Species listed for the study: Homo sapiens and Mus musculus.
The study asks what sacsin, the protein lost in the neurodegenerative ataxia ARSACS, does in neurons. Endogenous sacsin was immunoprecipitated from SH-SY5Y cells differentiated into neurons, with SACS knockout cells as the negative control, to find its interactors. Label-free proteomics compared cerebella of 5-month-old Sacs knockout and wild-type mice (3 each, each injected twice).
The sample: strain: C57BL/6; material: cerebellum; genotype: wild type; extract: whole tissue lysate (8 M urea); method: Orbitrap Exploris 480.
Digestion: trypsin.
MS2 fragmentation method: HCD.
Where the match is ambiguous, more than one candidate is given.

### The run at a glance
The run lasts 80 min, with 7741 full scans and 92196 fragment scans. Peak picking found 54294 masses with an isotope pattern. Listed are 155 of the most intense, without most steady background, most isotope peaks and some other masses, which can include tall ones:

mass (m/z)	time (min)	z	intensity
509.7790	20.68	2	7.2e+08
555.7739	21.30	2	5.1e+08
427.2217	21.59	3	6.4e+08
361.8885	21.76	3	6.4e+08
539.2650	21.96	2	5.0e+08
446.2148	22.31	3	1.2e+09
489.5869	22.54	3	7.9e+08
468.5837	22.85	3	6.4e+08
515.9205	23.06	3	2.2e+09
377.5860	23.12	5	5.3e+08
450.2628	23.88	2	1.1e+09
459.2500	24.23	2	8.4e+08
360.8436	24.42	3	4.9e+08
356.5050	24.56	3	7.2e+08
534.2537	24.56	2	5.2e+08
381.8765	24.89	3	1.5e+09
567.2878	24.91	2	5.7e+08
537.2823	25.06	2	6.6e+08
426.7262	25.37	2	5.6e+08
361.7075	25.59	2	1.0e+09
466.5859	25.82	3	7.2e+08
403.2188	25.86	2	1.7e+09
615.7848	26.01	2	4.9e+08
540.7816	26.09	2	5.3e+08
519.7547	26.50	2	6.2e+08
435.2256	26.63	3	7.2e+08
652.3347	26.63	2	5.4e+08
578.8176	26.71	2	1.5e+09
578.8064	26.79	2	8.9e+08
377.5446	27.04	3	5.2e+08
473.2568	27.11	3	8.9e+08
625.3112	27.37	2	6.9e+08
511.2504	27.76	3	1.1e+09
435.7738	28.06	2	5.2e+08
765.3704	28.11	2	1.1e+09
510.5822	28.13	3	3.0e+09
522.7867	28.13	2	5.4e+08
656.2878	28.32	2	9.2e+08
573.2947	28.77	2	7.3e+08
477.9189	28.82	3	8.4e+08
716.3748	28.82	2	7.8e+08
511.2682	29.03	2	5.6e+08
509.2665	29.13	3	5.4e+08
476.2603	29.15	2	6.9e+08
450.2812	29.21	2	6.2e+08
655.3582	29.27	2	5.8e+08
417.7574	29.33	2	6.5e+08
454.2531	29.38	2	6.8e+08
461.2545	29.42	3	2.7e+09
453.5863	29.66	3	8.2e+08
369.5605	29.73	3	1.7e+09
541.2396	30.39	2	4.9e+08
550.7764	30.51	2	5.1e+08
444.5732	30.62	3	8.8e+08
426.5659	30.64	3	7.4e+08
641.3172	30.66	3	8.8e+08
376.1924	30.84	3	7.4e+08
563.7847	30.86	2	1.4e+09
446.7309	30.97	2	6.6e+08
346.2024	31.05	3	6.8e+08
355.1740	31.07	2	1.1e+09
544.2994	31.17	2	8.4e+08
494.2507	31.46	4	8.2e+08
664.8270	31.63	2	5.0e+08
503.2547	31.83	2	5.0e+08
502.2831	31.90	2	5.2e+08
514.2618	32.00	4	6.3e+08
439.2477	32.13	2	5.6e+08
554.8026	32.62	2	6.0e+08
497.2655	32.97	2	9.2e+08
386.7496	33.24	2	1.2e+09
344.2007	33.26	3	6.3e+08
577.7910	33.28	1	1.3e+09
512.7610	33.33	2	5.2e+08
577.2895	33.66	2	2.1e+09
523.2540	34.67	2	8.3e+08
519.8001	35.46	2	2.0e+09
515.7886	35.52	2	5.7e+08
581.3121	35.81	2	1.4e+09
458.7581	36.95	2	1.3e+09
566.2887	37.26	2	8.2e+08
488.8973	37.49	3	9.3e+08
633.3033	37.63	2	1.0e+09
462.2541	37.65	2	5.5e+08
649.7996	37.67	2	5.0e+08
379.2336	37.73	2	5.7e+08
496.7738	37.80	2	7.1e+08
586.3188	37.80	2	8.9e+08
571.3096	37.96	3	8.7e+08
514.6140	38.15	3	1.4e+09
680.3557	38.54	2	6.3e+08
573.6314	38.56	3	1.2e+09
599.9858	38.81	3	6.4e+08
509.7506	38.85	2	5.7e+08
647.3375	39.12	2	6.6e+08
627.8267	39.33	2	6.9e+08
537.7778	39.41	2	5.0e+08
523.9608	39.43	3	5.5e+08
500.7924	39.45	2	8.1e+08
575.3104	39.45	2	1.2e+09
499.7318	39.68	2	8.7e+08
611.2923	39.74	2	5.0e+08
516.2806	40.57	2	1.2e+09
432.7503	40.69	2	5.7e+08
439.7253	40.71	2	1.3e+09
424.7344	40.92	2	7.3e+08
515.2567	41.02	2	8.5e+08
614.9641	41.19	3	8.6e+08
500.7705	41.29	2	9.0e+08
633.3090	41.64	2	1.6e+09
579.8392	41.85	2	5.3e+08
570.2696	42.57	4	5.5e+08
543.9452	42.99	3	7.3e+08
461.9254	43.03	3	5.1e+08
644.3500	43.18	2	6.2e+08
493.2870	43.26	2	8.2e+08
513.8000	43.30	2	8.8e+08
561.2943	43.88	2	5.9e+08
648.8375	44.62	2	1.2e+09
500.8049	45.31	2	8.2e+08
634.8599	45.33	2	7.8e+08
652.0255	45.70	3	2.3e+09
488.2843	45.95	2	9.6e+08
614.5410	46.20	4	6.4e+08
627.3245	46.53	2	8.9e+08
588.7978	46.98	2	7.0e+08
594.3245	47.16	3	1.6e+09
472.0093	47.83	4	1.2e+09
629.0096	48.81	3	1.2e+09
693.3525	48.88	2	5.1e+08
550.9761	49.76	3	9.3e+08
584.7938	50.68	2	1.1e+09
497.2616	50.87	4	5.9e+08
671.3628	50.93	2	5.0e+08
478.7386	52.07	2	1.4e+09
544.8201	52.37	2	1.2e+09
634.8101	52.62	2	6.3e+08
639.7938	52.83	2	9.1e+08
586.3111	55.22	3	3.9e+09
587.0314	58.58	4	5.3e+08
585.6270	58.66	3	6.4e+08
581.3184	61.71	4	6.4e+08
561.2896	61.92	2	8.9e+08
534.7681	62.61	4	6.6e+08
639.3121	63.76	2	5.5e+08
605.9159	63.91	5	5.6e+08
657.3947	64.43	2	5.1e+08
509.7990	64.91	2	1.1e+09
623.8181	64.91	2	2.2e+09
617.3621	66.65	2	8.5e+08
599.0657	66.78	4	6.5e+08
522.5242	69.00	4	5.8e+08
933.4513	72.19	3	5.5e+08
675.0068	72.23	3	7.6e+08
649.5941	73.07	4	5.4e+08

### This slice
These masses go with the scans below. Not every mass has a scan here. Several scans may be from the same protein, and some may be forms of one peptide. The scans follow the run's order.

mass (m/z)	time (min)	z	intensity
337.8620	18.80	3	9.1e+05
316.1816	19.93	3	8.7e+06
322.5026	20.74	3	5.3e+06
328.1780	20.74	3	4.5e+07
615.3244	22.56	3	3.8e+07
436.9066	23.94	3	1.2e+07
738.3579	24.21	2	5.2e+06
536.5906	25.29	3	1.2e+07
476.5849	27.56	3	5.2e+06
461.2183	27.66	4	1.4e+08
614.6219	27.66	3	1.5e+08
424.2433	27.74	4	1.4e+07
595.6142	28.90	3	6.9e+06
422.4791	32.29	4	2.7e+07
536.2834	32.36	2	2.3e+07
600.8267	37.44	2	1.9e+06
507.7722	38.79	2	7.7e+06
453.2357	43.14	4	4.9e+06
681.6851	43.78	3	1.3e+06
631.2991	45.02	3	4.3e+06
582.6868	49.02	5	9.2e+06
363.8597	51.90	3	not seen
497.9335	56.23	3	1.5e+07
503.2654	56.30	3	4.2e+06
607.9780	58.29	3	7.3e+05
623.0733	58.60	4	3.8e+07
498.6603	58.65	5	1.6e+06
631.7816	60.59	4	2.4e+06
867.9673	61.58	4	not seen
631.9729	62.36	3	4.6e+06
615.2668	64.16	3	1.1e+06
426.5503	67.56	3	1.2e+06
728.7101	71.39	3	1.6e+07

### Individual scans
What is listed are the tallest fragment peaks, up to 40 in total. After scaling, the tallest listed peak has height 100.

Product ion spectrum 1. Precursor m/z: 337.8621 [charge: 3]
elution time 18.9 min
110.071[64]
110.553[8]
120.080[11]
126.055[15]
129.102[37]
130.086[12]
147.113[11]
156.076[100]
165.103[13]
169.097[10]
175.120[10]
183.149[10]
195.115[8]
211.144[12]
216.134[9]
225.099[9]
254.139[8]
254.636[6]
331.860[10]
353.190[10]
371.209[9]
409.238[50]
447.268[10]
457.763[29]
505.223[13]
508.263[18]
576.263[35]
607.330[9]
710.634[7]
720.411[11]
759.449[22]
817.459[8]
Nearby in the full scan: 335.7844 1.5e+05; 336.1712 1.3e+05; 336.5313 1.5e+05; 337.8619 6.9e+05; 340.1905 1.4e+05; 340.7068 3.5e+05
Candidate: PPPLVHSKH [confident]
Protein: Creatine kinase U-type, mitochondrial (Ckmt1, P30275)
Annotated peaks: 156.08 is y1 | 371.21 is y3 | 508.26 is y4 | 254.64 is y4++ | 607.33 is y5 | 720.41 is y6 | 817.46 is y7 | 409.24 is y7++ | 457.76 is y8++ | 195.12 is b2 | 353.19 is y3-H2O | 331.86 is precursor-H2O+++ | 183.15 is internal-PL-CO | 211.14 is internal-PL | 216.13 is internal-SK | 225.10 is internal-HS | 447.27 is internal-PLVH | 110.07 is immonium H

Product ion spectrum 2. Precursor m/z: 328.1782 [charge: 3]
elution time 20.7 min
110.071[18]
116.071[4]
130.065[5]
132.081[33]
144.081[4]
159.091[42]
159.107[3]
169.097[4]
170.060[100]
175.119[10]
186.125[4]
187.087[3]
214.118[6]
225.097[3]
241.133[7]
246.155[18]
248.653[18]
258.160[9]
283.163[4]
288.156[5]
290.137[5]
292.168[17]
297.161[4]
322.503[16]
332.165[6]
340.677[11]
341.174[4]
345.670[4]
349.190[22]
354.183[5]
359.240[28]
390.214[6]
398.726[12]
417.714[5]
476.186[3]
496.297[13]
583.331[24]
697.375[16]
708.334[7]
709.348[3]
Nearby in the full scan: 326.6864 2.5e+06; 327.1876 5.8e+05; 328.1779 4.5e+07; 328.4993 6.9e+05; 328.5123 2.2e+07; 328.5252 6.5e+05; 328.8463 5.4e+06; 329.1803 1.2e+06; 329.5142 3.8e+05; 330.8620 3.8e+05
Candidate: WVNSHLAR [confident]
Protein: Spectrin beta chain, non-erythrocytic 1 (Sptbn1, Q62261) (or a close relative)
Annotated peaks: 175.12 is y1 | 246.16 is y2 | 359.24 is y3 | 496.30 is y4 | 248.65 is y4++ | 583.33 is y5 | 292.17 is y5++ | 697.38 is y6 | 349.19 is y6++ | 398.73 is y7++ | 283.16 is y5-H2O++ | 340.68 is y6-NH3++ | 390.21 is y7-NH3++ | 258.16 is a2 | 322.50 is precursor-NH3+++ | 186.13 is internal-VN-CO | 214.12 is internal-VN | 225.10 is internal-SH | 110.07 is immonium H | 159.09 is immonium W

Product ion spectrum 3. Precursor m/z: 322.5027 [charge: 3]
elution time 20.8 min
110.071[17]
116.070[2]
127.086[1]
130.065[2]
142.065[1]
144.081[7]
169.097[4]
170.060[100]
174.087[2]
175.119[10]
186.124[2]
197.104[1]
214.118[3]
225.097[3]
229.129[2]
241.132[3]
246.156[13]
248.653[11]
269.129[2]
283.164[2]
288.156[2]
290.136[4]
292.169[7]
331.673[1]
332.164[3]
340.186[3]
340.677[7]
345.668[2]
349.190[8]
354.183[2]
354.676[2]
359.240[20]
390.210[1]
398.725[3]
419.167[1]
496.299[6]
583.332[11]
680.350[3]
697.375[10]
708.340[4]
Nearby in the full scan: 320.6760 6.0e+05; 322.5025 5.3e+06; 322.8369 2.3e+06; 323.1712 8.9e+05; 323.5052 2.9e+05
Candidate: unidentified

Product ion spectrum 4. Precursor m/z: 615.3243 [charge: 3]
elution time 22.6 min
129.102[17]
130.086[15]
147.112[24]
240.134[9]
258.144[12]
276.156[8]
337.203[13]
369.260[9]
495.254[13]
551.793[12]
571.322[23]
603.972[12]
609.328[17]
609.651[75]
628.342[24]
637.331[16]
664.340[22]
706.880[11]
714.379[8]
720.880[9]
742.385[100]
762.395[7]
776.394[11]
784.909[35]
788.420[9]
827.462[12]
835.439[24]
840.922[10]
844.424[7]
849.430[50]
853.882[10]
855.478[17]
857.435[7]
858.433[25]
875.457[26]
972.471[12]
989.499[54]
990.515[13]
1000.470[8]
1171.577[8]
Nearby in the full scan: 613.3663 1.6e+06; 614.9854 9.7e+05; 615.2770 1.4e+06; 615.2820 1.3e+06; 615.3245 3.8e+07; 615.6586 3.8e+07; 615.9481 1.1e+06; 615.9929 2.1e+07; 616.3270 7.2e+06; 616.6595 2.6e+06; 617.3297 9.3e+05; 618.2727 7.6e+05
Candidate: RLVSDGNINSDRIQEK [confident]
Protein: Spectrin beta chain, non-erythrocytic 1 (Sptbn1, Q62261)
Annotated peaks: 147.11 is y1 | 276.16 is y2 | 337.20 is y5++ | 788.42 is y6 | 875.46 is y7 | 989.50 is y8 | 495.25 is y8++ | 551.79 is y9++ | 637.33 is y11++ | 844.42 is y15++ | 369.26 is b3 | 571.32 is b5 | 628.34 is b6 | 742.39 is b7 | 855.48 is b8 | 1171.58 is b11 | 664.34 is b12++ | 720.88 is b13++ | 784.91 is b14++ | 849.43 is b15++ | 129.10 is y1-H2O | 130.09 is y1-NH3 | 258.14 is y2-H2O | 857.44 is y7-H2O | 858.43 is y7-NH3 | 972.47 is y8-NH3 | 835.44 is y15-H2O++ | 776.39 is b14-NH3++ | 840.92 is b15-NH3++ | 609.33 is precursor-H2O+++ | 609.65 is precursor-NH3+++

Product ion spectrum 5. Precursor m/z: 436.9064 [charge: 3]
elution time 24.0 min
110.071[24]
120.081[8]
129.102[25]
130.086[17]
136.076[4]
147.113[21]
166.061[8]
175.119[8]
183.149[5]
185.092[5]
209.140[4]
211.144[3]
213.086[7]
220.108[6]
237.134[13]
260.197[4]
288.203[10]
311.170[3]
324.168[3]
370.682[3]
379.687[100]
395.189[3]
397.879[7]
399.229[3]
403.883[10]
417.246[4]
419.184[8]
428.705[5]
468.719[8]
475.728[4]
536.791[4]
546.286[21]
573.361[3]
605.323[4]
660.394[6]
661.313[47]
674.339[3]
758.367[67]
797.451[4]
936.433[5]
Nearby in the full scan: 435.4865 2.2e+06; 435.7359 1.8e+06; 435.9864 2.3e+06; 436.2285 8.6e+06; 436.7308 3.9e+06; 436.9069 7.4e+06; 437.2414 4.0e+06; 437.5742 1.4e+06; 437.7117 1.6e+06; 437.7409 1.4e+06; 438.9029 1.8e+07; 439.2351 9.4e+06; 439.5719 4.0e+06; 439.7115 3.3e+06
Candidate: VHFQHSAELIK [confident]
Protein: Inactive dipeptidyl peptidase 10 (Dpp10, Q6NXK7)
Annotated peaks: 147.11 is y1 | 260.20 is y2 | 573.36 is y5 | 660.39 is y6 | 797.45 is y7 | 399.23 is y7++ | 536.79 is y9++ | 605.32 is y10++ | 403.88 is y10+++ | 237.13 is b2 | 936.43 is b8 | 468.72 is b8++ | 129.10 is y1-H2O | 130.09 is y1-NH3 | 395.19 is b7-H2O++ | 209.14 is a2 | 110.07 is immonium H | 120.08 is immonium F

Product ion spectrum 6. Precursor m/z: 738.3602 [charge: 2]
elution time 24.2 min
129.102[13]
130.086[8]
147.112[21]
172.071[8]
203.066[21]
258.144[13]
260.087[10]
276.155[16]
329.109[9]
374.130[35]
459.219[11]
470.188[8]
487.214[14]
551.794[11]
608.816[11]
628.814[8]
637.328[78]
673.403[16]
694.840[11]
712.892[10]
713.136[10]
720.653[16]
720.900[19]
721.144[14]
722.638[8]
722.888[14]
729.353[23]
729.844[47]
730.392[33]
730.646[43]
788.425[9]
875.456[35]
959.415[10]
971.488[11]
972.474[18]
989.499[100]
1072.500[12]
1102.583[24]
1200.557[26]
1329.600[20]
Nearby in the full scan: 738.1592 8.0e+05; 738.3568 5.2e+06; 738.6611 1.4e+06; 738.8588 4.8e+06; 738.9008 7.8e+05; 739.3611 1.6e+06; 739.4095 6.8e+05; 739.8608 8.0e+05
Against scan 4, the neutral mass is about 368.25 Da lighter. Recurring here: scan 4's y1, y2, y6, y7, y8, y9++ and y11++. Shifted by that mass: that scan's b7 to 374.13 (b4 here).
Candidate: SDGNINSDRIQEK [confident]
Protein: Spectrin beta chain, non-erythrocytic 1 (Sptbn1, Q62261)
Annotated peaks: 147.11 is y1 | 276.16 is y2 | 673.40 is y5 | 788.43 is y6 | 875.46 is y7 | 989.50 is y8 | 1102.58 is y9 | 551.79 is y9++ | 608.82 is y10++ | 637.33 is y11++ | 694.84 is y12++ | 203.07 is b2 | 260.09 is b3 | 374.13 is b4 | 487.21 is b5 | 959.42 is b9 | 1072.50 is b10 | 1200.56 is b11 | 1329.60 is b12 | 129.10 is y1-H2O | 130.09 is y1-NH3 | 258.14 is y2-H2O | 971.49 is y8-H2O | 972.47 is y8-NH3 | 628.81 is y11-NH3++ | 470.19 is b5-NH3 | 459.22 is a5 | 729.35 is precursor-H2O++ | 729.84 is precursor-NH3++ | 172.07 is internal-GN

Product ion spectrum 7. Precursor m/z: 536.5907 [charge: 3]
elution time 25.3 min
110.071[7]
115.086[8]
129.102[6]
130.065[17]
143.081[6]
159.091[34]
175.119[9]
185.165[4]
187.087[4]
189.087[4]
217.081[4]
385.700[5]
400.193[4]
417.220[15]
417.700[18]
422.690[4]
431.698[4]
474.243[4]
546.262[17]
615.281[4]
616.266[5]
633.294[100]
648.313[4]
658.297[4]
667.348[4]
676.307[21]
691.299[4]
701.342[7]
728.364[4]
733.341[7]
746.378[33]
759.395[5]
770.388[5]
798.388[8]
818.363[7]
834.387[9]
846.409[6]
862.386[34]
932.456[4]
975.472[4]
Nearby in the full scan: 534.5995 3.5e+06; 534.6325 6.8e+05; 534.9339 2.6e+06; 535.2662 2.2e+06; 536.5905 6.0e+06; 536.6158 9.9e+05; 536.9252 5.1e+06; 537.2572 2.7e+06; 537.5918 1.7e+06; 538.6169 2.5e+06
Candidate: AAM(ox)RETWLSENQR [confident]
Protein: Spectrin beta chain, non-erythrocytic 1 (Sptbn1, Q62261) (or a close relative)
Annotated peaks: 175.12 is y1 | 417.22 is y3 | 546.26 is y4 | 633.29 is y5 | 746.38 is y6 | 932.46 is y7 | 733.34 is y11++ | 143.08 is b2 | 676.31 is b6 | 862.39 is b7 | 431.70 is b7++ | 975.47 is b8 | 400.19 is y3-NH3 | 615.28 is y5-H2O | 616.27 is y5-NH3 | 728.36 is y6-H2O | 701.34 is y11-CH4SO++ | 658.30 is b6-H2O | 798.39 is b7-CH4SO | 422.69 is b7-H2O++ | 115.09 is a2 | 648.31 is a6 | 834.39 is a7 | 189.09 is internal-SE-CO | 217.08 is internal-SE | 159.09 is immonium W

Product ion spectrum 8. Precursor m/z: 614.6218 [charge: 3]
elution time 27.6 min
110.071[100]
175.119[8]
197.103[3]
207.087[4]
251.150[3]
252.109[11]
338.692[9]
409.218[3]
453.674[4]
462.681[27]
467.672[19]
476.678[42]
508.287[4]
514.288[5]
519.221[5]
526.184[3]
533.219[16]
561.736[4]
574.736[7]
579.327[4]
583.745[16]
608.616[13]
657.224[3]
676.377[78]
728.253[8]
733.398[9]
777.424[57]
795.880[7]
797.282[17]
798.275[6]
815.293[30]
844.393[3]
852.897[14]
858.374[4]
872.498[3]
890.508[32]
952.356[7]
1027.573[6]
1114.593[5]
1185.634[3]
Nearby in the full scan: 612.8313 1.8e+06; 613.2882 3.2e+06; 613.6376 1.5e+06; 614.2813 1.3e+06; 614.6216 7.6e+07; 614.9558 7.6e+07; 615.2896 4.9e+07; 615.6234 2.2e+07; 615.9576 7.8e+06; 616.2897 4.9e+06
Candidate: HNNC(cam)MASHLTPAVYAR [confident]
Protein: Creatine kinase U-type, mitochondrial (Ckmt1, P30275) (or a close relative)
Annotated peaks: 175.12 is y1 | 409.22 is y3 | 508.29 is y4 | 579.33 is y5 | 676.38 is y6 | 338.69 is y6++ | 777.42 is y7 | 890.51 is y8 | 1027.57 is y9 | 514.29 is y9++ | 1114.59 is y10 | 1185.63 is y11 | 795.88 is y14++ | 852.90 is y15++ | 252.11 is b2 | 526.18 is b4 | 657.22 is b5 | 728.25 is b6 | 815.29 is b7 | 952.36 is b8 | 476.68 is b8++ | 533.22 is b9++ | 583.75 is b10++ | 872.50 is y8-H2O | 844.39 is y15-NH3++ | 797.28 is b7-H2O | 467.67 is b8-H2O++ | 574.74 is b10-H2O++ | 608.62 is precursor-H2O+++ | 251.15 is internal-HL | 110.07 is immonium H

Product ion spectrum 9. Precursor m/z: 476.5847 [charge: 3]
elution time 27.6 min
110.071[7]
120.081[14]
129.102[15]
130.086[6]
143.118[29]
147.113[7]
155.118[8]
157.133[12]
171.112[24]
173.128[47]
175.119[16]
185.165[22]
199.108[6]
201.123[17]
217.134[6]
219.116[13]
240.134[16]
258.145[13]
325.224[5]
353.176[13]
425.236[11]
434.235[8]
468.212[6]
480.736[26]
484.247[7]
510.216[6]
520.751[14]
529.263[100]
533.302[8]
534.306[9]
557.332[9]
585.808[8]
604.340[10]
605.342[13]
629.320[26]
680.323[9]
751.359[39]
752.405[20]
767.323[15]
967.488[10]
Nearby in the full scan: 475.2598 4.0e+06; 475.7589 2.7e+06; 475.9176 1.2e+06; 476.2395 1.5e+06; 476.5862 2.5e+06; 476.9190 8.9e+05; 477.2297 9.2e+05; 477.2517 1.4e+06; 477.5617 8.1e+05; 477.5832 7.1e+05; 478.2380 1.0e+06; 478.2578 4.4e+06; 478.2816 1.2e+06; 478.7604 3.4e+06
Candidate: GLSLPPAC(cam)TRAER [probable]
Protein: Creatine kinase U-type, mitochondrial (Ckmt1, P30275) (or a close relative)
Annotated peaks: 175.12 is y1 | 480.74 is y8++ | 529.26 is y9++ | 585.81 is y10++ | 629.32 is y11++ | 171.11 is b2 | 258.15 is b3 | 520.75 is y9-NH3++ | 240.13 is b3-H2O | 143.12 is a2 | 173.13 is internal-LS-CO | 201.12 is internal-LS

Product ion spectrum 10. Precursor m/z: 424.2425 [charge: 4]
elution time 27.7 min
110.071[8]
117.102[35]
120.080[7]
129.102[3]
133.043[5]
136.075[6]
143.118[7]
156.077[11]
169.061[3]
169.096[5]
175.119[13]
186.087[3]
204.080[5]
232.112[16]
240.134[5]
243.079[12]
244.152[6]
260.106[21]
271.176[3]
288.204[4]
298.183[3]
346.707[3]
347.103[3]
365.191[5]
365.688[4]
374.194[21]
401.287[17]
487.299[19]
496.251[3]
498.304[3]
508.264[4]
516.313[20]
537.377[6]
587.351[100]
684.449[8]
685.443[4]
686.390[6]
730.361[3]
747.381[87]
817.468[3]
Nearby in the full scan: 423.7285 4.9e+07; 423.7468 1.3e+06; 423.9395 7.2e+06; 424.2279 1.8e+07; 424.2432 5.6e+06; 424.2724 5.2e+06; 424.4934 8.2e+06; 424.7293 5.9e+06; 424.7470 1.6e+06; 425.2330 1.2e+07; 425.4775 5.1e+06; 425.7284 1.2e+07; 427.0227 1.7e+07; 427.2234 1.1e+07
Against scan 1, the neutral mass is about 682.38 Da heavier. Recurring here: that scan's y1, y4 and y7.
Candidate: GQDIRIPPPLVHSKH [probable]
Protein: Creatine kinase U-type, mitochondrial (Ckmt1, P30275)
Annotated peaks: 156.08 is y1 | 508.26 is y4 | 817.47 is y7 | 186.09 is b2 | 169.06 is b2-NH3 | 110.07 is immonium H
Probable co-eluting peptide: VC(cam)ADLIR [z=2] - 175.12 is y1 | 260.11 is b2 | 288.20 is y2 | 401.29 is y3 | 516.31 is y4 | 587.35 is y5 | 747.38 is y6

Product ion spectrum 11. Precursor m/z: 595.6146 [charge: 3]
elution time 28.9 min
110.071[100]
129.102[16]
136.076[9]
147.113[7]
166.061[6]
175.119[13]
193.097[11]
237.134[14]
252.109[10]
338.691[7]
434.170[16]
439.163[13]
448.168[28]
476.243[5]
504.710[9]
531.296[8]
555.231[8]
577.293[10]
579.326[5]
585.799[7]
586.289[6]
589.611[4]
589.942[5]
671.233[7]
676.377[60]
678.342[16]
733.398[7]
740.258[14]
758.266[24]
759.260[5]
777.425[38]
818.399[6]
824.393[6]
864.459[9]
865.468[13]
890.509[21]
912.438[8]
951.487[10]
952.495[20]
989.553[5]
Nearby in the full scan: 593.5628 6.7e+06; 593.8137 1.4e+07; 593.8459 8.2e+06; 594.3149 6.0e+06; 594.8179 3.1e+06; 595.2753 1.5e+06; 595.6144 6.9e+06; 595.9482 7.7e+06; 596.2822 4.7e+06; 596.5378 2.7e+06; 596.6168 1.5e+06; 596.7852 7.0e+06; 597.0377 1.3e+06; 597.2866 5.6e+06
Against scan 8, this peptide measures about 57.02 Da lighter. Shared peaks include that scan's b2, y1, y5, y6, y6++, y7 and y8. Moved by the same mass, divided by the ion's charge: that scan's b6 to 671.23, b7 to 758.27, b8++ to 448.17, b9++ to 504.71, b10++ to 555.23.
Candidate: HNNCMASHLTPAVYAR [confident]
Protein: Creatine kinase U-type, mitochondrial (Ckmt1, P30275) (or a close relative)
Annotated peaks: 175.12 is y1 | 579.33 is y5 | 676.38 is y6 | 338.69 is y6++ | 777.43 is y7 | 890.51 is y8 | 824.39 is y15++ | 252.11 is b2 | 671.23 is b6 | 758.27 is b7 | 448.17 is b8++ | 504.71 is b9++ | 555.23 is b10++ | 740.26 is b7-H2O | 439.16 is b8-H2O++ | 589.61 is precursor-H2O+++ | 589.94 is precursor-NH3+++ | 110.07 is immonium H | 136.08 is immonium Y

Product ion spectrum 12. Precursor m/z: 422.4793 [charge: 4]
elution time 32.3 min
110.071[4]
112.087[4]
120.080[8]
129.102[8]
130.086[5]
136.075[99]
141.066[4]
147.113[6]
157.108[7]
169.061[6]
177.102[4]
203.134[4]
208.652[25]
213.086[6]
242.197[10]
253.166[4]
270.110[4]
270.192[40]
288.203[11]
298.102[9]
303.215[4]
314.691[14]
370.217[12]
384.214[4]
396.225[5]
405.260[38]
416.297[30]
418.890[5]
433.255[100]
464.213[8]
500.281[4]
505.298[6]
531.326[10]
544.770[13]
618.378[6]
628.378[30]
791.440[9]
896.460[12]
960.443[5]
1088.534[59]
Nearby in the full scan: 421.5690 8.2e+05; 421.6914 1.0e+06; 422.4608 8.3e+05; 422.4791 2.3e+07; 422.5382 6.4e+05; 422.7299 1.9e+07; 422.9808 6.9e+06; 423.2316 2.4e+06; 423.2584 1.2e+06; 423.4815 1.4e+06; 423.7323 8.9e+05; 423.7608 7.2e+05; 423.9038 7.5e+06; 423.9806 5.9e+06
Candidate: RLYPPS(-h2o)AEYPDLRK [likely] or RLYPPSAE(-h2o)YPDLRK [unlikely]
Same sequence; the site is what is uncertain.
Protein: Creatine kinase U-type, mitochondrial (Ckmt1, P30275) (or a close relative)
Annotated peaks (best match): 147.11 is y1 | 303.22 is y2 | 416.30 is y3 | 208.65 is y3++ | 531.33 is y4 | 628.38 is y5 | 314.69 is y5++ | 791.44 is y6 | 396.23 is y6++ | 418.89 is y11+++ | 270.19 is b2 | 433.26 is b3 | 384.21 is b7++ | 896.46 is b8 | 129.10 is y1-H2O | 130.09 is y1-NH3 | 253.17 is b2-NH3 | 242.20 is a2 | 405.26 is a3 | 141.07 is internal-S(-h2o)A | 213.09 is internal-PD | 270.11 is internal-S(-h2o)AE | 464.21 is internal-PPS(-h2o)AE | 112.09 is immonium R-NH3 | 136.08 is immonium Y

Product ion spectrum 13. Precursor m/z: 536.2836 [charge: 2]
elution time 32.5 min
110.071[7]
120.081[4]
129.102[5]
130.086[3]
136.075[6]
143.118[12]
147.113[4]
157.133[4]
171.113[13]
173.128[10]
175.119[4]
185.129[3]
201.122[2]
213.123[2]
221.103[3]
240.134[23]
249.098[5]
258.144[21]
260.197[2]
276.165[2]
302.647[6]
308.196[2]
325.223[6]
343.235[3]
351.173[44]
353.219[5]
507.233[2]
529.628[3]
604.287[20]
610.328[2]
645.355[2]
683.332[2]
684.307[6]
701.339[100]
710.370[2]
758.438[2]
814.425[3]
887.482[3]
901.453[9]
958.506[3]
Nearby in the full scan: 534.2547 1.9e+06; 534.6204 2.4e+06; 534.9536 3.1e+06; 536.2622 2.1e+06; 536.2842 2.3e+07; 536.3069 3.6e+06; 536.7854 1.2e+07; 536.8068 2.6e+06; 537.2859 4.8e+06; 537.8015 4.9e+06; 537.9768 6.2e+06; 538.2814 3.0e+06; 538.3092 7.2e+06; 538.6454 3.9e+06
Against scan 9, this peptide measures about 356.18 Da lighter. The peaks in common include that scan's b2, b3 and y1. Shifted by that mass, divided by the ion's charge: that scan's y8++ to 302.65 (y5++ here), y9++ to 351.17 (y6++ here).
Candidate: GLSLPPAC(cam)TR [confident]
Protein: Creatine kinase U-type, mitochondrial (Ckmt1, P30275) (or a close relative)
Annotated peaks: 175.12 is y1 | 276.17 is y2 | 507.23 is y4 | 604.29 is y5 | 302.65 is y5++ | 701.34 is y6 | 351.17 is y6++ | 814.43 is y7 | 901.45 is y8 | 171.11 is b2 | 258.14 is b3 | 683.33 is y6-H2O | 684.31 is y6-NH3 | 240.13 is b3-H2O | 353.22 is b4-H2O | 143.12 is a2 | 173.13 is internal-LS-CO | 201.12 is internal-LS | 308.20 is internal-LPP

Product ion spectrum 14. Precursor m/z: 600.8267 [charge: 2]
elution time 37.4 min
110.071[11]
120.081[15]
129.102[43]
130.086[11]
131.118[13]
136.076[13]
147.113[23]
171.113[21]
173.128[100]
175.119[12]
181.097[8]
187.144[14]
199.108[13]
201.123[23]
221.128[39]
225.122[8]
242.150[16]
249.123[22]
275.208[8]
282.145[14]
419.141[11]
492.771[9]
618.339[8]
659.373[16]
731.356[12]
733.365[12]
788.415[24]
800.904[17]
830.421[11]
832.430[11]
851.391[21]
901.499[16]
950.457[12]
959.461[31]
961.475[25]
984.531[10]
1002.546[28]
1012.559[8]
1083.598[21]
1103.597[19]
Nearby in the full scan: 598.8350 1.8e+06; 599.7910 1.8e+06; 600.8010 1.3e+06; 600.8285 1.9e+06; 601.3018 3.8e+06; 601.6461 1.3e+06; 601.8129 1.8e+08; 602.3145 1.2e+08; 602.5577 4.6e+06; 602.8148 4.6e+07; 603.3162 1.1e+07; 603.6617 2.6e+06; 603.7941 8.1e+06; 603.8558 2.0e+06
Candidate: PTTLEGAEAAIK [confident]
Protein: Spectrin beta chain, non-erythrocytic 1 (Sptbn1, Q62261)
Annotated peaks: 147.11 is y1 | 659.37 is y7 | 788.42 is y8 | 901.50 is y9 | 1002.55 is y10 | 1103.60 is y11 | 199.11 is b2 | 129.10 is y1-H2O | 130.09 is y1-NH3 | 984.53 is y10-H2O | 492.77 is y10-H2O++ | 181.10 is b2-H2O | 282.15 is b3-H2O | 171.11 is a2

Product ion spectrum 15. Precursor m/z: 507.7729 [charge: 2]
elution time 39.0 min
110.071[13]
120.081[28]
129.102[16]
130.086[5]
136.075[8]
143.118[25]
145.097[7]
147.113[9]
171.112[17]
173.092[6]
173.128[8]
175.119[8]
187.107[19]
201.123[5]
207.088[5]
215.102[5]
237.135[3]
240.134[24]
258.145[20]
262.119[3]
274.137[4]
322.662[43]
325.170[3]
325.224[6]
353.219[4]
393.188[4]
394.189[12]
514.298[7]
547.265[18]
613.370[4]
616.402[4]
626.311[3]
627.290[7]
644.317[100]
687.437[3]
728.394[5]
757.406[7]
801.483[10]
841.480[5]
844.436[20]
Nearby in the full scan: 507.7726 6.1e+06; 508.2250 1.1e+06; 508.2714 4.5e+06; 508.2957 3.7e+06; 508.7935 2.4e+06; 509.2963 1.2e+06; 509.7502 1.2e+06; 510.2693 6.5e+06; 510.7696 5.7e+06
Against scan 13, the neutral mass is about 57.02 Da lighter. The peaks in common include that scan's b2, b3 and y1. Shifted by that mass, divided by the ion's charge: scan 13's y5 to 547.27, y5++ to 274.14, y6 to 644.32, y6++ to 322.66, y7 to 757.41.
Candidate: GLSLPPACTR [confident]
Protein: Creatine kinase U-type, mitochondrial (Ckmt1, P30275) (or a close relative)
Annotated peaks: 175.12 is y1 | 547.27 is y5 | 274.14 is y5++ | 644.32 is y6 | 322.66 is y6++ | 757.41 is y7 | 844.44 is y8 | 171.11 is b2 | 258.15 is b3 | 626.31 is y6-H2O | 627.29 is y6-NH3 | 240.13 is b3-H2O | 353.22 is b4-H2O | 143.12 is a2 | 173.13 is internal-LS-CO | 201.12 is internal-LS

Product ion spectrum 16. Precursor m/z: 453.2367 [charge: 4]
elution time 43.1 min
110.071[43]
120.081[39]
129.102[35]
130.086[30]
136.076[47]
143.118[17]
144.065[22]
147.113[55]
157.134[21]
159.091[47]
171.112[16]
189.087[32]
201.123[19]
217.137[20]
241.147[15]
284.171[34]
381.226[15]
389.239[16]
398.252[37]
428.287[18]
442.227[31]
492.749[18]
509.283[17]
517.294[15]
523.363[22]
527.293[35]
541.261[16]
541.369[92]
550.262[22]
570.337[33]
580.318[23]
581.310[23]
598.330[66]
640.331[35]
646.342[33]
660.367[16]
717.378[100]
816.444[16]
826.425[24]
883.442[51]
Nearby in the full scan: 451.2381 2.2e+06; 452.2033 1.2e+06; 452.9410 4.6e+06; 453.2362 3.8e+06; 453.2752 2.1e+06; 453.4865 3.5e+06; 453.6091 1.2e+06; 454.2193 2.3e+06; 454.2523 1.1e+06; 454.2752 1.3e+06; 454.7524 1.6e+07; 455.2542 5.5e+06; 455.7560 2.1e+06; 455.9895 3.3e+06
Candidate: QRLQ(deam)ALDTGWNELHK [possible] or Q(deam)RLQALDTGWNELHK [possible]
Same sequence; the site is what is uncertain.
Protein: Spectrin beta chain, non-erythrocytic 1 (Sptbn1, Q62261)
Annotated peaks (best match): 147.11 is y1 | 284.17 is y2 | 826.43 is y6 | 883.44 is y7 | 442.23 is y7++ | 492.75 is y8++ | 550.26 is y9++ | 398.25 is b3 | 527.29 is b4 | 598.33 is b5 | 129.10 is y1-H2O | 130.09 is y1-NH3 | 541.26 is y9-H2O++ | 381.23 is b3-NH3 | 509.28 is b4-H2O | 580.32 is b5-H2O | 570.34 is a5 | 110.07 is immonium H | 159.09 is immonium W

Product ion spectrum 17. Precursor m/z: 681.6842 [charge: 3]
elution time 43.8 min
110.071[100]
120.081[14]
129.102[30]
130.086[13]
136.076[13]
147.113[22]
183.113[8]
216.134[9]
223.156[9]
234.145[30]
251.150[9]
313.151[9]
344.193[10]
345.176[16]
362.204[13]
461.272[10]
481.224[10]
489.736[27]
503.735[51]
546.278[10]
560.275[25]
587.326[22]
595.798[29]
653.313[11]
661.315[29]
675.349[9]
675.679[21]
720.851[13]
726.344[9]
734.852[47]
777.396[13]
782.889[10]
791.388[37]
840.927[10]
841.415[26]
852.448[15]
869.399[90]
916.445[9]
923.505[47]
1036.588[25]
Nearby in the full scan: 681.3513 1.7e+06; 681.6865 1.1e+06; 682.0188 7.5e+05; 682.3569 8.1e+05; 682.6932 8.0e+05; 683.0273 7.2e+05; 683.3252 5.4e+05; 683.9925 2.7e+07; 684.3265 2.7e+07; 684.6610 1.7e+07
Candidate: QGGRGEFHHIAMFLVQSK with an M+1 precursor [confident]
Protein: Inactive dipeptidyl peptidase 10 (Dpp10, Q6NXK7)
Annotated peaks: 147.11 is y1 | 234.15 is y2 | 362.20 is y3 | 461.27 is y4 | 923.51 is y8 | 1036.59 is y9 | 587.33 is y10++ | 869.40 is b8 | 503.74 is b9++ | 560.28 is b10++ | 595.80 is b11++ | 661.32 is b12++ | 734.85 is b13++ | 791.39 is b14++ | 840.93 is b15++ | 129.10 is y1-H2O | 130.09 is y1-NH3 | 216.13 is y2-H2O | 344.19 is y3-H2O | 345.18 is y3-NH3 | 726.34 is b13-NH3++ | 675.35 is precursor-H2O+++ | 675.68 is precursor-NH3+++ | 223.16 is internal-HI-CO | 251.15 is internal-HI | 110.07 is immonium H | 120.08 is immonium F

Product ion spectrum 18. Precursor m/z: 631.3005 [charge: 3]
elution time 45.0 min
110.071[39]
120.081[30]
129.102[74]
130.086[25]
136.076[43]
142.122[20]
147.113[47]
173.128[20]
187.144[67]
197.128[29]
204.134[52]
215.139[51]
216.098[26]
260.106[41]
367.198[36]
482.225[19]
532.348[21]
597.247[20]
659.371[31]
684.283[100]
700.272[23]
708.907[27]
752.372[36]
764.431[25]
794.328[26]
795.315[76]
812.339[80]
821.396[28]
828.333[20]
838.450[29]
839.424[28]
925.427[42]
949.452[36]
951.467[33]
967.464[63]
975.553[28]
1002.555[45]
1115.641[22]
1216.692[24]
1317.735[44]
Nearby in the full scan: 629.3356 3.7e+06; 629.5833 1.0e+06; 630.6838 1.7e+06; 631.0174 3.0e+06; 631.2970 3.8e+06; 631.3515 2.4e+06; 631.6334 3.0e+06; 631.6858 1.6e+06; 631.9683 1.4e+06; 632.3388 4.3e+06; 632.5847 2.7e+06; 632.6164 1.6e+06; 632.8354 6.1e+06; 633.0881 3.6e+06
Candidate: W(ox)LHGLESQIQSDDYGK [possible] or WLH(ox)GLESQIQSDDYGK [unlikely]
Same sequence; the site is what is uncertain.
Protein: Spectrin beta chain, non-erythrocytic 1 (Sptbn1, Q62261), if the peptide is right
Annotated peaks (best match): 147.11 is y1 | 204.13 is y2 | 367.20 is y3 | 482.23 is y4 | 597.25 is y5 | 684.28 is y6 | 812.34 is y7 | 925.43 is y8 | 752.37 is b6 | 967.46 is b8 | 129.10 is y1-H2O | 130.09 is y1-NH3 | 794.33 is y7-H2O | 795.32 is y7-NH3 | 821.40 is b7-H2O | 949.45 is b8-H2O | 216.10 is internal-SQ | 110.07 is immonium H | 136.08 is immonium Y

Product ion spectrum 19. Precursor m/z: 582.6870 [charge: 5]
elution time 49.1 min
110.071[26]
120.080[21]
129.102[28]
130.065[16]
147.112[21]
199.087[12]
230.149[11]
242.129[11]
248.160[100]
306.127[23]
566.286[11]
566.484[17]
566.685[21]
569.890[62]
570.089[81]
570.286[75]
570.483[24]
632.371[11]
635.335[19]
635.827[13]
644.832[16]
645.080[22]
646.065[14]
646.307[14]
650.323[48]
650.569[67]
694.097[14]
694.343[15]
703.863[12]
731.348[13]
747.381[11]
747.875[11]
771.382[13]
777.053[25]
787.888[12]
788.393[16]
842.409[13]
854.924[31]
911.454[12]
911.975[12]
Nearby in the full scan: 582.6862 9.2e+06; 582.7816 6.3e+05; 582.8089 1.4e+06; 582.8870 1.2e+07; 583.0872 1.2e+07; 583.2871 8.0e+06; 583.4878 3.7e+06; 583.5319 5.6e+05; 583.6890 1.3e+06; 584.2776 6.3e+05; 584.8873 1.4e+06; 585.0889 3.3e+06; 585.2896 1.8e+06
Candidate: M(ox)WENRQNLLSQSHAYQQFLRDTK [probable]
Protein: Spectrin beta chain, non-erythrocytic 1 (Sptbn1, Q62261)
Annotated peaks: 147.11 is y1 | 248.16 is y2 | 632.37 is y5 | 635.34 is y10++ | 703.86 is y11++ | 747.38 is y12++ | 854.92 is y14++ | 570.29 is y14+++ | 911.45 is y15++ | 129.10 is y1-H2O | 230.15 is y2-H2O | 306.13 is a2 | 569.89 is precursor-CH4SO^5 | 110.07 is immonium H | 120.08 is immonium F | 570.09 is precursor-CH4SO^5 M+1

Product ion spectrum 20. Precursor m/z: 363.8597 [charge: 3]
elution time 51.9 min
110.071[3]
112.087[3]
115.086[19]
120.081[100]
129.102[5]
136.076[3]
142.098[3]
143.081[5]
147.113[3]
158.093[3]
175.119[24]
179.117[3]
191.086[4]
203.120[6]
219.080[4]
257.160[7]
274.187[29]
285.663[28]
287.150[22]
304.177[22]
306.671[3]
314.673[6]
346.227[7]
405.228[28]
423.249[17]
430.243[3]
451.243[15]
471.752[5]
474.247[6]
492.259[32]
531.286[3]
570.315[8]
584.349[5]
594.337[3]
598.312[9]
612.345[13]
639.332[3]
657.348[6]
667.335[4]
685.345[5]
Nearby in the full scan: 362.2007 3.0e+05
Candidate: FRFFSMVR [confident]
Protein: Spectrin beta chain, non-erythrocytic 1 (Sptbn1, Q62261) (or a close relative)
Annotated peaks: 175.12 is y1 | 274.19 is y2 | 405.23 is y3 | 203.12 is y3++ | 492.26 is y4 | 639.33 is y5 | 471.75 is y7++ | 304.18 is b2 | 451.24 is b3 | 598.31 is b4 | 685.35 is b5 | 158.09 is y1-NH3 | 257.16 is y2-NH3 | 474.25 is y4-H2O | 287.15 is b2-NH3 | 667.34 is b5-H2O | 423.25 is a3 | 570.32 is a4 | 657.35 is a5 | 191.09 is internal-SM-CO | 219.08 is internal-SM | 112.09 is immonium R-NH3 | 120.08 is immonium F

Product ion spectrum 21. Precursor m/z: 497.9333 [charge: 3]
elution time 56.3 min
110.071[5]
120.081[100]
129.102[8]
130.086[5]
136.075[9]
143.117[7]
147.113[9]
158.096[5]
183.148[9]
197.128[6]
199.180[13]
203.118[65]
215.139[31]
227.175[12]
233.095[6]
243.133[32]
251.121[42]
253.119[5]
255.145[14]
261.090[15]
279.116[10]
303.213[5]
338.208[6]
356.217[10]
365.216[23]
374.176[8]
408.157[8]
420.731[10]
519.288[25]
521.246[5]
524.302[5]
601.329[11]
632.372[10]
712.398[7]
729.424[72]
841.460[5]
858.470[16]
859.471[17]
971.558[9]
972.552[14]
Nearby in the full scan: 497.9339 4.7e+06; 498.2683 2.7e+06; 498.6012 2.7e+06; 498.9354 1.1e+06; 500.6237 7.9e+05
Candidate: FMELLEPLSERK [confident]
Protein: Spectrin beta chain, non-erythrocytic 1 (Sptbn1, Q62261)
Annotated peaks: 147.11 is y1 | 303.21 is y2 | 519.29 is y4 | 632.37 is y5 | 729.42 is y6 | 365.22 is y6++ | 858.47 is y7 | 971.56 is y8 | 279.12 is b2 | 408.16 is b3 | 521.25 is b4 | 129.10 is y1-H2O | 130.09 is y1-NH3 | 712.40 is y6-NH3 | 420.73 is y7-H2O++ | 251.12 is a2 | 199.18 is internal-LL-CO | 215.14 is internal-EL-CO | 227.18 is internal-LL | 233.10 is internal-ME-CO | 243.13 is internal-EL | 261.09 is internal-ME | 338.21 is internal-ELL-H2O | 356.22 is internal-ELL | 374.18 is internal-MEL | 120.08 is immonium F

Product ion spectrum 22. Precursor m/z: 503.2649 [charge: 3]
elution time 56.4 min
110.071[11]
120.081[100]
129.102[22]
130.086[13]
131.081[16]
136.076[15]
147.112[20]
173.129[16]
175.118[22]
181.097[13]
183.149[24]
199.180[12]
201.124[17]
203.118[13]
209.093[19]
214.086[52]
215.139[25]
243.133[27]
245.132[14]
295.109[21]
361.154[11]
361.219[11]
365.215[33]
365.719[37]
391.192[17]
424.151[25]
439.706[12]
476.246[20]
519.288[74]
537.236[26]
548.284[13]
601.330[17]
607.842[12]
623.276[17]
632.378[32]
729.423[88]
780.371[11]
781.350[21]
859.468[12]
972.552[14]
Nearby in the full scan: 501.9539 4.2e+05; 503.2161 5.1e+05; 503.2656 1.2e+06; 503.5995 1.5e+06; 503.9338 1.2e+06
Relative to scan 21, the neutral mass is about 15.99 Da heavier. The peaks in common include that scan's y1, y4, y6 and y6++. Shifted by that mass: scan 21's b2 to 295.11, b3 to 424.15, b4 to 537.24.
Candidate: FM(ox)ELLEPLSERK [confident]
Protein: Spectrin beta chain, non-erythrocytic 1 (Sptbn1, Q62261)
Annotated peaks: 147.11 is y1 | 519.29 is y4 | 729.42 is y6 | 365.22 is y6++ | 295.11 is b2 | 424.15 is b3 | 537.24 is b4 | 129.10 is y1-H2O | 130.09 is y1-NH3 | 173.13 is internal-LS-CO | 201.12 is internal-LS | 215.14 is internal-EL-CO | 243.13 is internal-EL | 120.08 is immonium F

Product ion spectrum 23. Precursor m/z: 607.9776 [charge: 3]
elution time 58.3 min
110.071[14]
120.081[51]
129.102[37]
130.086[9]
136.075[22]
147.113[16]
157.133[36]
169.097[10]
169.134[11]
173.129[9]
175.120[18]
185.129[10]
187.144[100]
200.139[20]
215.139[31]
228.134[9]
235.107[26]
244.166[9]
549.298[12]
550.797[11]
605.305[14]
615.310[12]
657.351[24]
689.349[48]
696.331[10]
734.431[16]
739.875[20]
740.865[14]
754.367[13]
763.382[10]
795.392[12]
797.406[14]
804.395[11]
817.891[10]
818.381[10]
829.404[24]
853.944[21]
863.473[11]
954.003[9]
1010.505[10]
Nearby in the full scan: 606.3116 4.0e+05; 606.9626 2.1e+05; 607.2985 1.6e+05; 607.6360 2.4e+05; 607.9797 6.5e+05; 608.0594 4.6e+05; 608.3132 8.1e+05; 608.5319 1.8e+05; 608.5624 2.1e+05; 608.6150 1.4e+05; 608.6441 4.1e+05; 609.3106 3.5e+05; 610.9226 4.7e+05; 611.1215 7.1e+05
Candidate: TLETPAAQM(ox)EGFLNRK [confident]
Protein: Spectrin beta chain, non-erythrocytic 1 (Sptbn1, Q62261)
Annotated peaks: 147.11 is y1 | 734.43 is y6 | 863.47 is y7 | 1010.51 is y8 | 605.31 is y10++ | 689.35 is y12++ | 739.88 is y13++ | 804.40 is y14++ | 215.14 is b2 | 129.10 is y1-H2O | 130.09 is y1-NH3 | 657.35 is y12-CH4SO++ | 795.39 is b8-NH3 | 829.40 is b15-H2O++ | 187.14 is a2 | 169.10 is internal-PA | 200.14 is internal-LN-CO | 228.13 is internal-LN | 120.08 is immonium F

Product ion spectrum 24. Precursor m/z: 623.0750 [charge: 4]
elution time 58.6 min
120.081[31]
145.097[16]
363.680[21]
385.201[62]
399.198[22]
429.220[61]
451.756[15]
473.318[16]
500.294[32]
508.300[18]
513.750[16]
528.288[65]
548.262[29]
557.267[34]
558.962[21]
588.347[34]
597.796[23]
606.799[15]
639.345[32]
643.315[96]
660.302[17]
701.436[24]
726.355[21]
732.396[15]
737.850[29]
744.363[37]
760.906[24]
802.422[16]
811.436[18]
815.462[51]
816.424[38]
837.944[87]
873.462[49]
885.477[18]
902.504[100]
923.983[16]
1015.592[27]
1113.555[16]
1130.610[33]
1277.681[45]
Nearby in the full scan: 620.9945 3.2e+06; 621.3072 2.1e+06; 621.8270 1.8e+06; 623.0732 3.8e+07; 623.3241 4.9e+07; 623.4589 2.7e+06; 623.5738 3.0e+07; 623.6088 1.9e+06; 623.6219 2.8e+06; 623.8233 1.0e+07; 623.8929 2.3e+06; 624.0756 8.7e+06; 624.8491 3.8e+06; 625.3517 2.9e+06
Candidate: unassigned

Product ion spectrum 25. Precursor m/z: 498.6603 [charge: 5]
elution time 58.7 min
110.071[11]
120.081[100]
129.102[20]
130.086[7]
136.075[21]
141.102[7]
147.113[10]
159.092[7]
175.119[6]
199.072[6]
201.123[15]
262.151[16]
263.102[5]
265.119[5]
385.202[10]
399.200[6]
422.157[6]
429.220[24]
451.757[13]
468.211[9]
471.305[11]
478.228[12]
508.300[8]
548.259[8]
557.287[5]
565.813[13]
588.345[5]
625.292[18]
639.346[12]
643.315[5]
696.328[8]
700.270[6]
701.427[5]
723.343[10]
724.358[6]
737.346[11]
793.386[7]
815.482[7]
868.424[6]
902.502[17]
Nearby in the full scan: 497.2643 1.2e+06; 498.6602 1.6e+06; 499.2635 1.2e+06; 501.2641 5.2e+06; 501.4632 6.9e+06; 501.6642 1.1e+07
Candidate: RGTGGVDT(-h2o)AATGSVFDISNLDRLGK [likely]
Protein: Creatine kinase U-type, mitochondrial (Ckmt1, P30275), if the peptide is right
Annotated peaks: 147.11 is y1 | 588.35 is y5 | 701.43 is y6 | 815.48 is y7 | 902.50 is y8 | 451.76 is y8++ | 508.30 is y9++ | 565.81 is y10++ | 639.35 is y11++ | 429.22 is b5 | 643.32 is b7 | 399.20 is b9++ | 868.42 is b10 | 129.10 is y1-H2O | 130.09 is y1-NH3 | 548.26 is b13-H2O++ | 199.07 is internal-DT(-h2o) | 201.12 is internal-IS | 263.10 is internal-FD | 120.08 is immonium F

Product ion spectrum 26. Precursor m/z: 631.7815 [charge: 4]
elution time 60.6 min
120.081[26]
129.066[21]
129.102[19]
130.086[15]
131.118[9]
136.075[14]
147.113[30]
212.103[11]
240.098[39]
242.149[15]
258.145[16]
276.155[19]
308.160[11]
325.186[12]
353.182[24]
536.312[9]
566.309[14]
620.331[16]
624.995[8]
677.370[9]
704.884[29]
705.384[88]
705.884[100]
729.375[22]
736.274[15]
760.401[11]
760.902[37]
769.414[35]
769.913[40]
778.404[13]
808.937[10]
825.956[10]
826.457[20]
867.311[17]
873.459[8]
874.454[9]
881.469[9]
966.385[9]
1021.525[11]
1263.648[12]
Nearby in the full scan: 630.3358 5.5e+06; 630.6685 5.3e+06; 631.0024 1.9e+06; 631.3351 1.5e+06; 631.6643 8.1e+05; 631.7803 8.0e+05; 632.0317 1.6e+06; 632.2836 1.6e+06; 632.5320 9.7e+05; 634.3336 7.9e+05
Candidate: MRDM(ox)GEMVTQGQTDAQYMFLR [possible] or M(ox)RDMGEMVTQGQTDAQYMFLR [unlikely]
Same sequence; the site is what is uncertain.
Protein: Spectrin beta chain, non-erythrocytic 1 (Sptbn1, Q62261)
Annotated peaks (best match): 566.31 is y4 | 729.38 is y5 | 736.27 is b6 | 867.31 is b7 | 966.39 is b8 | 120.08 is immonium F | 136.08 is immonium Y

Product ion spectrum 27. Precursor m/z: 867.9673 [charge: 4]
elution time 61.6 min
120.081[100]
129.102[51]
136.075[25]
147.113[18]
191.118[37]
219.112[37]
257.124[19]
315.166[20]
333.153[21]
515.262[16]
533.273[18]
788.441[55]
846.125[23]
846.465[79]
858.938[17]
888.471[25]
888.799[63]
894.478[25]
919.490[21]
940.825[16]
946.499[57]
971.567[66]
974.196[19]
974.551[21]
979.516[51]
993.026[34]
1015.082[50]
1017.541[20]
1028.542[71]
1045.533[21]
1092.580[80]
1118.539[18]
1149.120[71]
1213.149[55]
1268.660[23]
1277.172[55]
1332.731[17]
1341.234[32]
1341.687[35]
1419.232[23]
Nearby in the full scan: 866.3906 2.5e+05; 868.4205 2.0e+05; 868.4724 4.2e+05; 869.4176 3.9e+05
Candidate: FANSLVGVQQQLQAFNTYRTVEKPPKFTEK [probable]
Protein: Spectrin beta chain, non-erythrocytic 1 (Sptbn1, Q62261)
Annotated peaks: 147.11 is y1 | 846.47 is y7 | 974.55 is y8 | 919.49 is y15++ | 993.03 is y16++ | 1028.54 is y17++ | 1092.58 is y18++ | 1149.12 is y19++ | 1213.15 is y20++ | 1277.17 is y21++ | 894.48 is y22+++ | 1419.23 is y24++ | 946.50 is y24+++ | 979.52 is y25+++ | 219.11 is b2 | 333.15 is b3 | 533.27 is b5 | 788.44 is b8 | 129.10 is y1-H2O | 515.26 is b5-H2O | 1268.66 is b12-NH3 | 191.12 is a2 | 257.12 is internal-QQ | 315.17 is internal-NSL | 120.08 is immonium F | 136.08 is immonium Y

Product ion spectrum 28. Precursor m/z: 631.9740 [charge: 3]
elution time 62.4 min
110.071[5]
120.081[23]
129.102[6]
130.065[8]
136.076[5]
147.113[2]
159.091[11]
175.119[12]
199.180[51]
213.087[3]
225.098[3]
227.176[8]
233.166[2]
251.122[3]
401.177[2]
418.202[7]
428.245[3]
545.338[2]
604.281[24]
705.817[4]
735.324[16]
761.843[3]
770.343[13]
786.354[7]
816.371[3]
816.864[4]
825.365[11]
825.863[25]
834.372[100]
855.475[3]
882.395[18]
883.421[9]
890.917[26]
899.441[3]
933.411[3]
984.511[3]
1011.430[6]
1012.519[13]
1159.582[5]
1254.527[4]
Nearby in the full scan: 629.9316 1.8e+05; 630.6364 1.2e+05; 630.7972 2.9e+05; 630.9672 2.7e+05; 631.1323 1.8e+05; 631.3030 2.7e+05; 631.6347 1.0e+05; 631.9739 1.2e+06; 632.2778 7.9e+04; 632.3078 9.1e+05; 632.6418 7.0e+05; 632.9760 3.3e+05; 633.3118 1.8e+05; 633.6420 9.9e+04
Candidate: LIQERGWEFMWNER [confident]
Protein: Creatine kinase U-type, mitochondrial (Ckmt1, P30275) (or a close relative)
Annotated peaks: 175.12 is y1 | 418.20 is y3 | 604.28 is y4 | 735.32 is y5 | 882.40 is y6 | 1011.43 is y7 | 1254.53 is y9 | 705.82 is y10++ | 770.34 is y11++ | 834.37 is y12++ | 890.92 is y13++ | 227.18 is b2 | 1012.52 is b8 | 1159.58 is b9 | 401.18 is y3-NH3 | 761.84 is y11-NH3++ | 825.37 is y12-H2O++ | 825.86 is y12-NH3++ | 199.18 is a2 | 120.08 is immonium F | 159.09 is immonium W

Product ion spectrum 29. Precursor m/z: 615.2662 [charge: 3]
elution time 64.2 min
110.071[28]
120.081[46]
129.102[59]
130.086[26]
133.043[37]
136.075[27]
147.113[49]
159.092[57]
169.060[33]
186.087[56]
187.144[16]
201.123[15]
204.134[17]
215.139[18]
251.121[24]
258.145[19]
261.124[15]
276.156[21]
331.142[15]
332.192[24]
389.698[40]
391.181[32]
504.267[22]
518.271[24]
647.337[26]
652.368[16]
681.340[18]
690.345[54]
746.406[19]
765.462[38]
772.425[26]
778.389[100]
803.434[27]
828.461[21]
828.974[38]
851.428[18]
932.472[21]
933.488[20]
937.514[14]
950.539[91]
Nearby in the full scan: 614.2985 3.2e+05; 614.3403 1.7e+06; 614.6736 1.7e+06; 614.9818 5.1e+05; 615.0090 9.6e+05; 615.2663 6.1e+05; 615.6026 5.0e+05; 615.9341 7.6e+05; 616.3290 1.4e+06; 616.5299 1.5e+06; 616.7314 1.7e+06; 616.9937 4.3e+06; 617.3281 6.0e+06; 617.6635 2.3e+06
Candidate: MFSEADAC(cam)ELWIDEK [confident]
Protein: Spectrin beta chain, non-erythrocytic 1 (Sptbn1, Q62261)
Annotated peaks: 147.11 is y1 | 276.16 is y2 | 391.18 is y3 | 504.27 is y4 | 690.35 is y5 | 803.43 is y6 | 932.47 is y7 | 129.10 is y1-H2O | 130.09 is y1-NH3 | 258.15 is y2-H2O | 251.12 is a2 | 120.08 is immonium F | 133.04 is immonium C(cam) | 159.09 is immonium W

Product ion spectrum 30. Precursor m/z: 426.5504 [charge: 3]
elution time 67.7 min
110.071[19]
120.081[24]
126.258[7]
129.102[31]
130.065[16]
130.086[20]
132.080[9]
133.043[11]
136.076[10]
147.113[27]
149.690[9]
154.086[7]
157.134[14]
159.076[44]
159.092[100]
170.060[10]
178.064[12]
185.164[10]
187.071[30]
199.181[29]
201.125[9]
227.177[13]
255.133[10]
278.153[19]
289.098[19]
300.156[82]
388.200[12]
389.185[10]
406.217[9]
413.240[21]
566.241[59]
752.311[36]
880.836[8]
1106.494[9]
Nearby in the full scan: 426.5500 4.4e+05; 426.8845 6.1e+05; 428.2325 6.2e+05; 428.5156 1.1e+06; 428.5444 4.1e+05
Candidate: DALLLWC(cam)QMK [confident]
Protein: Spectrin beta chain, non-erythrocytic 1 (Sptbn1, Q62261) (or a close relative)
Annotated peaks: 147.11 is y1 | 278.15 is y2 | 406.22 is y3 | 566.24 is y4 | 187.07 is b2 | 300.16 is b3 | 413.24 is b4 | 129.10 is y1-H2O | 130.09 is y1-NH3 | 388.20 is y3-H2O | 389.19 is y3-NH3 | 159.08 is a2 | 199.18 is internal-LL-CO | 227.18 is internal-LL | 289.10 is internal-C(cam)Q | 133.04 is immonium C(cam) | 159.09 is immonium W

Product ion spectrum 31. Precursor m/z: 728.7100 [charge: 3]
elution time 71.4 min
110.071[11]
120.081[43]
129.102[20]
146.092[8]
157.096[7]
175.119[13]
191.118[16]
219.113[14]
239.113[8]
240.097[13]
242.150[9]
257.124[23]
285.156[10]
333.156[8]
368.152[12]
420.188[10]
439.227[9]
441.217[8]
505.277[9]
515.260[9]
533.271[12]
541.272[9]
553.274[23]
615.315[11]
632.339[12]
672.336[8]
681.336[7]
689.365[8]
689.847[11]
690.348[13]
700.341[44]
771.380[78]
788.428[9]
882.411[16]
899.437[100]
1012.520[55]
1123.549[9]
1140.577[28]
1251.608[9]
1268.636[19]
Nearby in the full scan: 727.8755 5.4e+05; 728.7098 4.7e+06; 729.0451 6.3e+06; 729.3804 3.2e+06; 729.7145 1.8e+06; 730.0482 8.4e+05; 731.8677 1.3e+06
Compared with scan 27, this peptide measures about 1284.73 Da lighter. Recurring here: that scan's b2, b3, b5 and b8.
Candidate: FANSLVGVQQQLQAFNTYR [confident]
Protein: Spectrin beta chain, non-erythrocytic 1 (Sptbn1, Q62261)
Annotated peaks: 175.12 is y1 | 439.23 is y3 | 553.27 is y4 | 700.34 is y5 | 771.38 is y6 | 899.44 is y7 | 1012.52 is y8 | 1140.58 is y9 | 1268.64 is y10 | 219.11 is b2 | 333.16 is b3 | 420.19 is b4 | 533.27 is b5 | 632.34 is b6 | 689.37 is b7 | 788.43 is b8 | 882.41 is y7-NH3 | 441.22 is y7-H2O++ | 1123.55 is y9-NH3 | 1251.61 is y10-NH3 | 689.85 is y11-H2O++ | 515.26 is b5-H2O | 615.32 is b6-NH3 | 672.34 is b7-NH3 | 191.12 is a2 | 505.28 is a5 | 129.10 is internal-VG-CO | 157.10 is internal-VG | 242.15 is internal-QL | 257.12 is internal-QQ | 285.16 is internal-GVQ | 120.08 is immonium F | 690.35 is y11-H2O++ M+1

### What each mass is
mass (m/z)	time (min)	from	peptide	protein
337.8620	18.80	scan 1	PPPLVHSKH	Ckmt1
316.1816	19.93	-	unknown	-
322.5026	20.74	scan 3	unknown	-
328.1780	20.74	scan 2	WVNSHLAR	Sptbn1 (or a close relative)
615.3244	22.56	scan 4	RLVSDGNINSDRIQEK	Sptbn1
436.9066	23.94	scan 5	VHFQHSAELIK	Dpp10
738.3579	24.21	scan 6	SDGNINSDRIQEK	Sptbn1
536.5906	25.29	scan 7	AAM(ox)RETWLSENQR	Sptbn1 (or a close relative)
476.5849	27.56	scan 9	GLSLPPAC(cam)TRAER	Ckmt1 (or a close relative)
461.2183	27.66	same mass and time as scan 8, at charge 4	HNNC(cam)MASHLTPAVYAR	Ckmt1 (or a close relative)
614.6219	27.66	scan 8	HNNC(cam)MASHLTPAVYAR	Ckmt1 (or a close relative)
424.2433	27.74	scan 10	GQDIRIPPPLVHSKH	Ckmt1
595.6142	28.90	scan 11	HNNCMASHLTPAVYAR	Ckmt1 (or a close relative)
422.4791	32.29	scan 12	RLYPPS(-h2o)AEYPDLRK (site uncertain)	Ckmt1 (or a close relative)
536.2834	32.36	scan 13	GLSLPPAC(cam)TR	Ckmt1 (or a close relative)
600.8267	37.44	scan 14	PTTLEGAEAAIK	Sptbn1
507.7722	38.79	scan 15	GLSLPPACTR	Ckmt1 (or a close relative)
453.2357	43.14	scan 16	QRLQ(deam)ALDTGWNELHK (site uncertain)	Sptbn1
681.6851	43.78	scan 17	QGGRGEFHHIAMFLVQSK with an M+1 precursor	Dpp10
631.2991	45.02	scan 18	W(ox)LHGLESQIQSDDYGK (uncertain)	Sptbn1, if the peptide is right
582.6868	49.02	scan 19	M(ox)WENRQNLLSQSHAYQQFLRDTK	Sptbn1
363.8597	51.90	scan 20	FRFFSMVR	Sptbn1 (or a close relative)
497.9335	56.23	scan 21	FMELLEPLSERK	Sptbn1
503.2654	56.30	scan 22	FM(ox)ELLEPLSERK	Sptbn1
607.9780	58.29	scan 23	TLETPAAQM(ox)EGFLNRK	Sptbn1
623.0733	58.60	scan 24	unknown	-
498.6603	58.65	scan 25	RGTGGVDT(-h2o)AATGSVFDISNLDRLGK (uncertain)	Ckmt1, if the peptide is right
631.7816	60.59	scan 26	MRDM(ox)GEMVTQGQTDAQYMFLR (site uncertain)	Sptbn1
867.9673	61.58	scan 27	FANSLVGVQQQLQAFNTYRTVEKPPKFTEK	Sptbn1
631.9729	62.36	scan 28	LIQERGWEFMWNER	Ckmt1 (or a close relative)
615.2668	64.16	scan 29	MFSEADAC(cam)ELWIDEK	Sptbn1
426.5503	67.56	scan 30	DALLLWC(cam)QMK	Sptbn1 (or a close relative)
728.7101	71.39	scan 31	FANSLVGVQQQLQAFNTYR	Sptbn1

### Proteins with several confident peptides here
- Scans 1, 8, 9, 10, 11, 12, 13, 15 and 28: 7 peptides of Creatine kinase U-type, mitochondrial (Ckmt1, P30275). These scans cover residues 46-75, 173-185, 297-310 and 404-418 of its 418 residues. 5 of the peptides could also come from a close relative. Scan 25 may belong here too.
- Scans 2, 4, 6, 7, 14, 16, 19, 20, 21, 22, 23, 26, 27, 29, 30 and 31: 15 peptides of Spectrin beta chain, non-erythrocytic 1 (Sptbn1, Q62261). These scans cover residues 63-70, 177-186, 330-359, 431-443, 854-868, 1121-1179, 1198-1209, 1234-1249, 1467-1478, 1914-1921 and 2191-2206 of its 2363 residues. 4 of the peptides could also come from a close relative. Scan 18 may belong here too.
- Scans 5 and 17: 2 peptides of Inactive dipeptidyl peptidase 10 (Dpp10, Q6NXK7). These scans cover residues 393-410 and 731-741 of its 797 residues.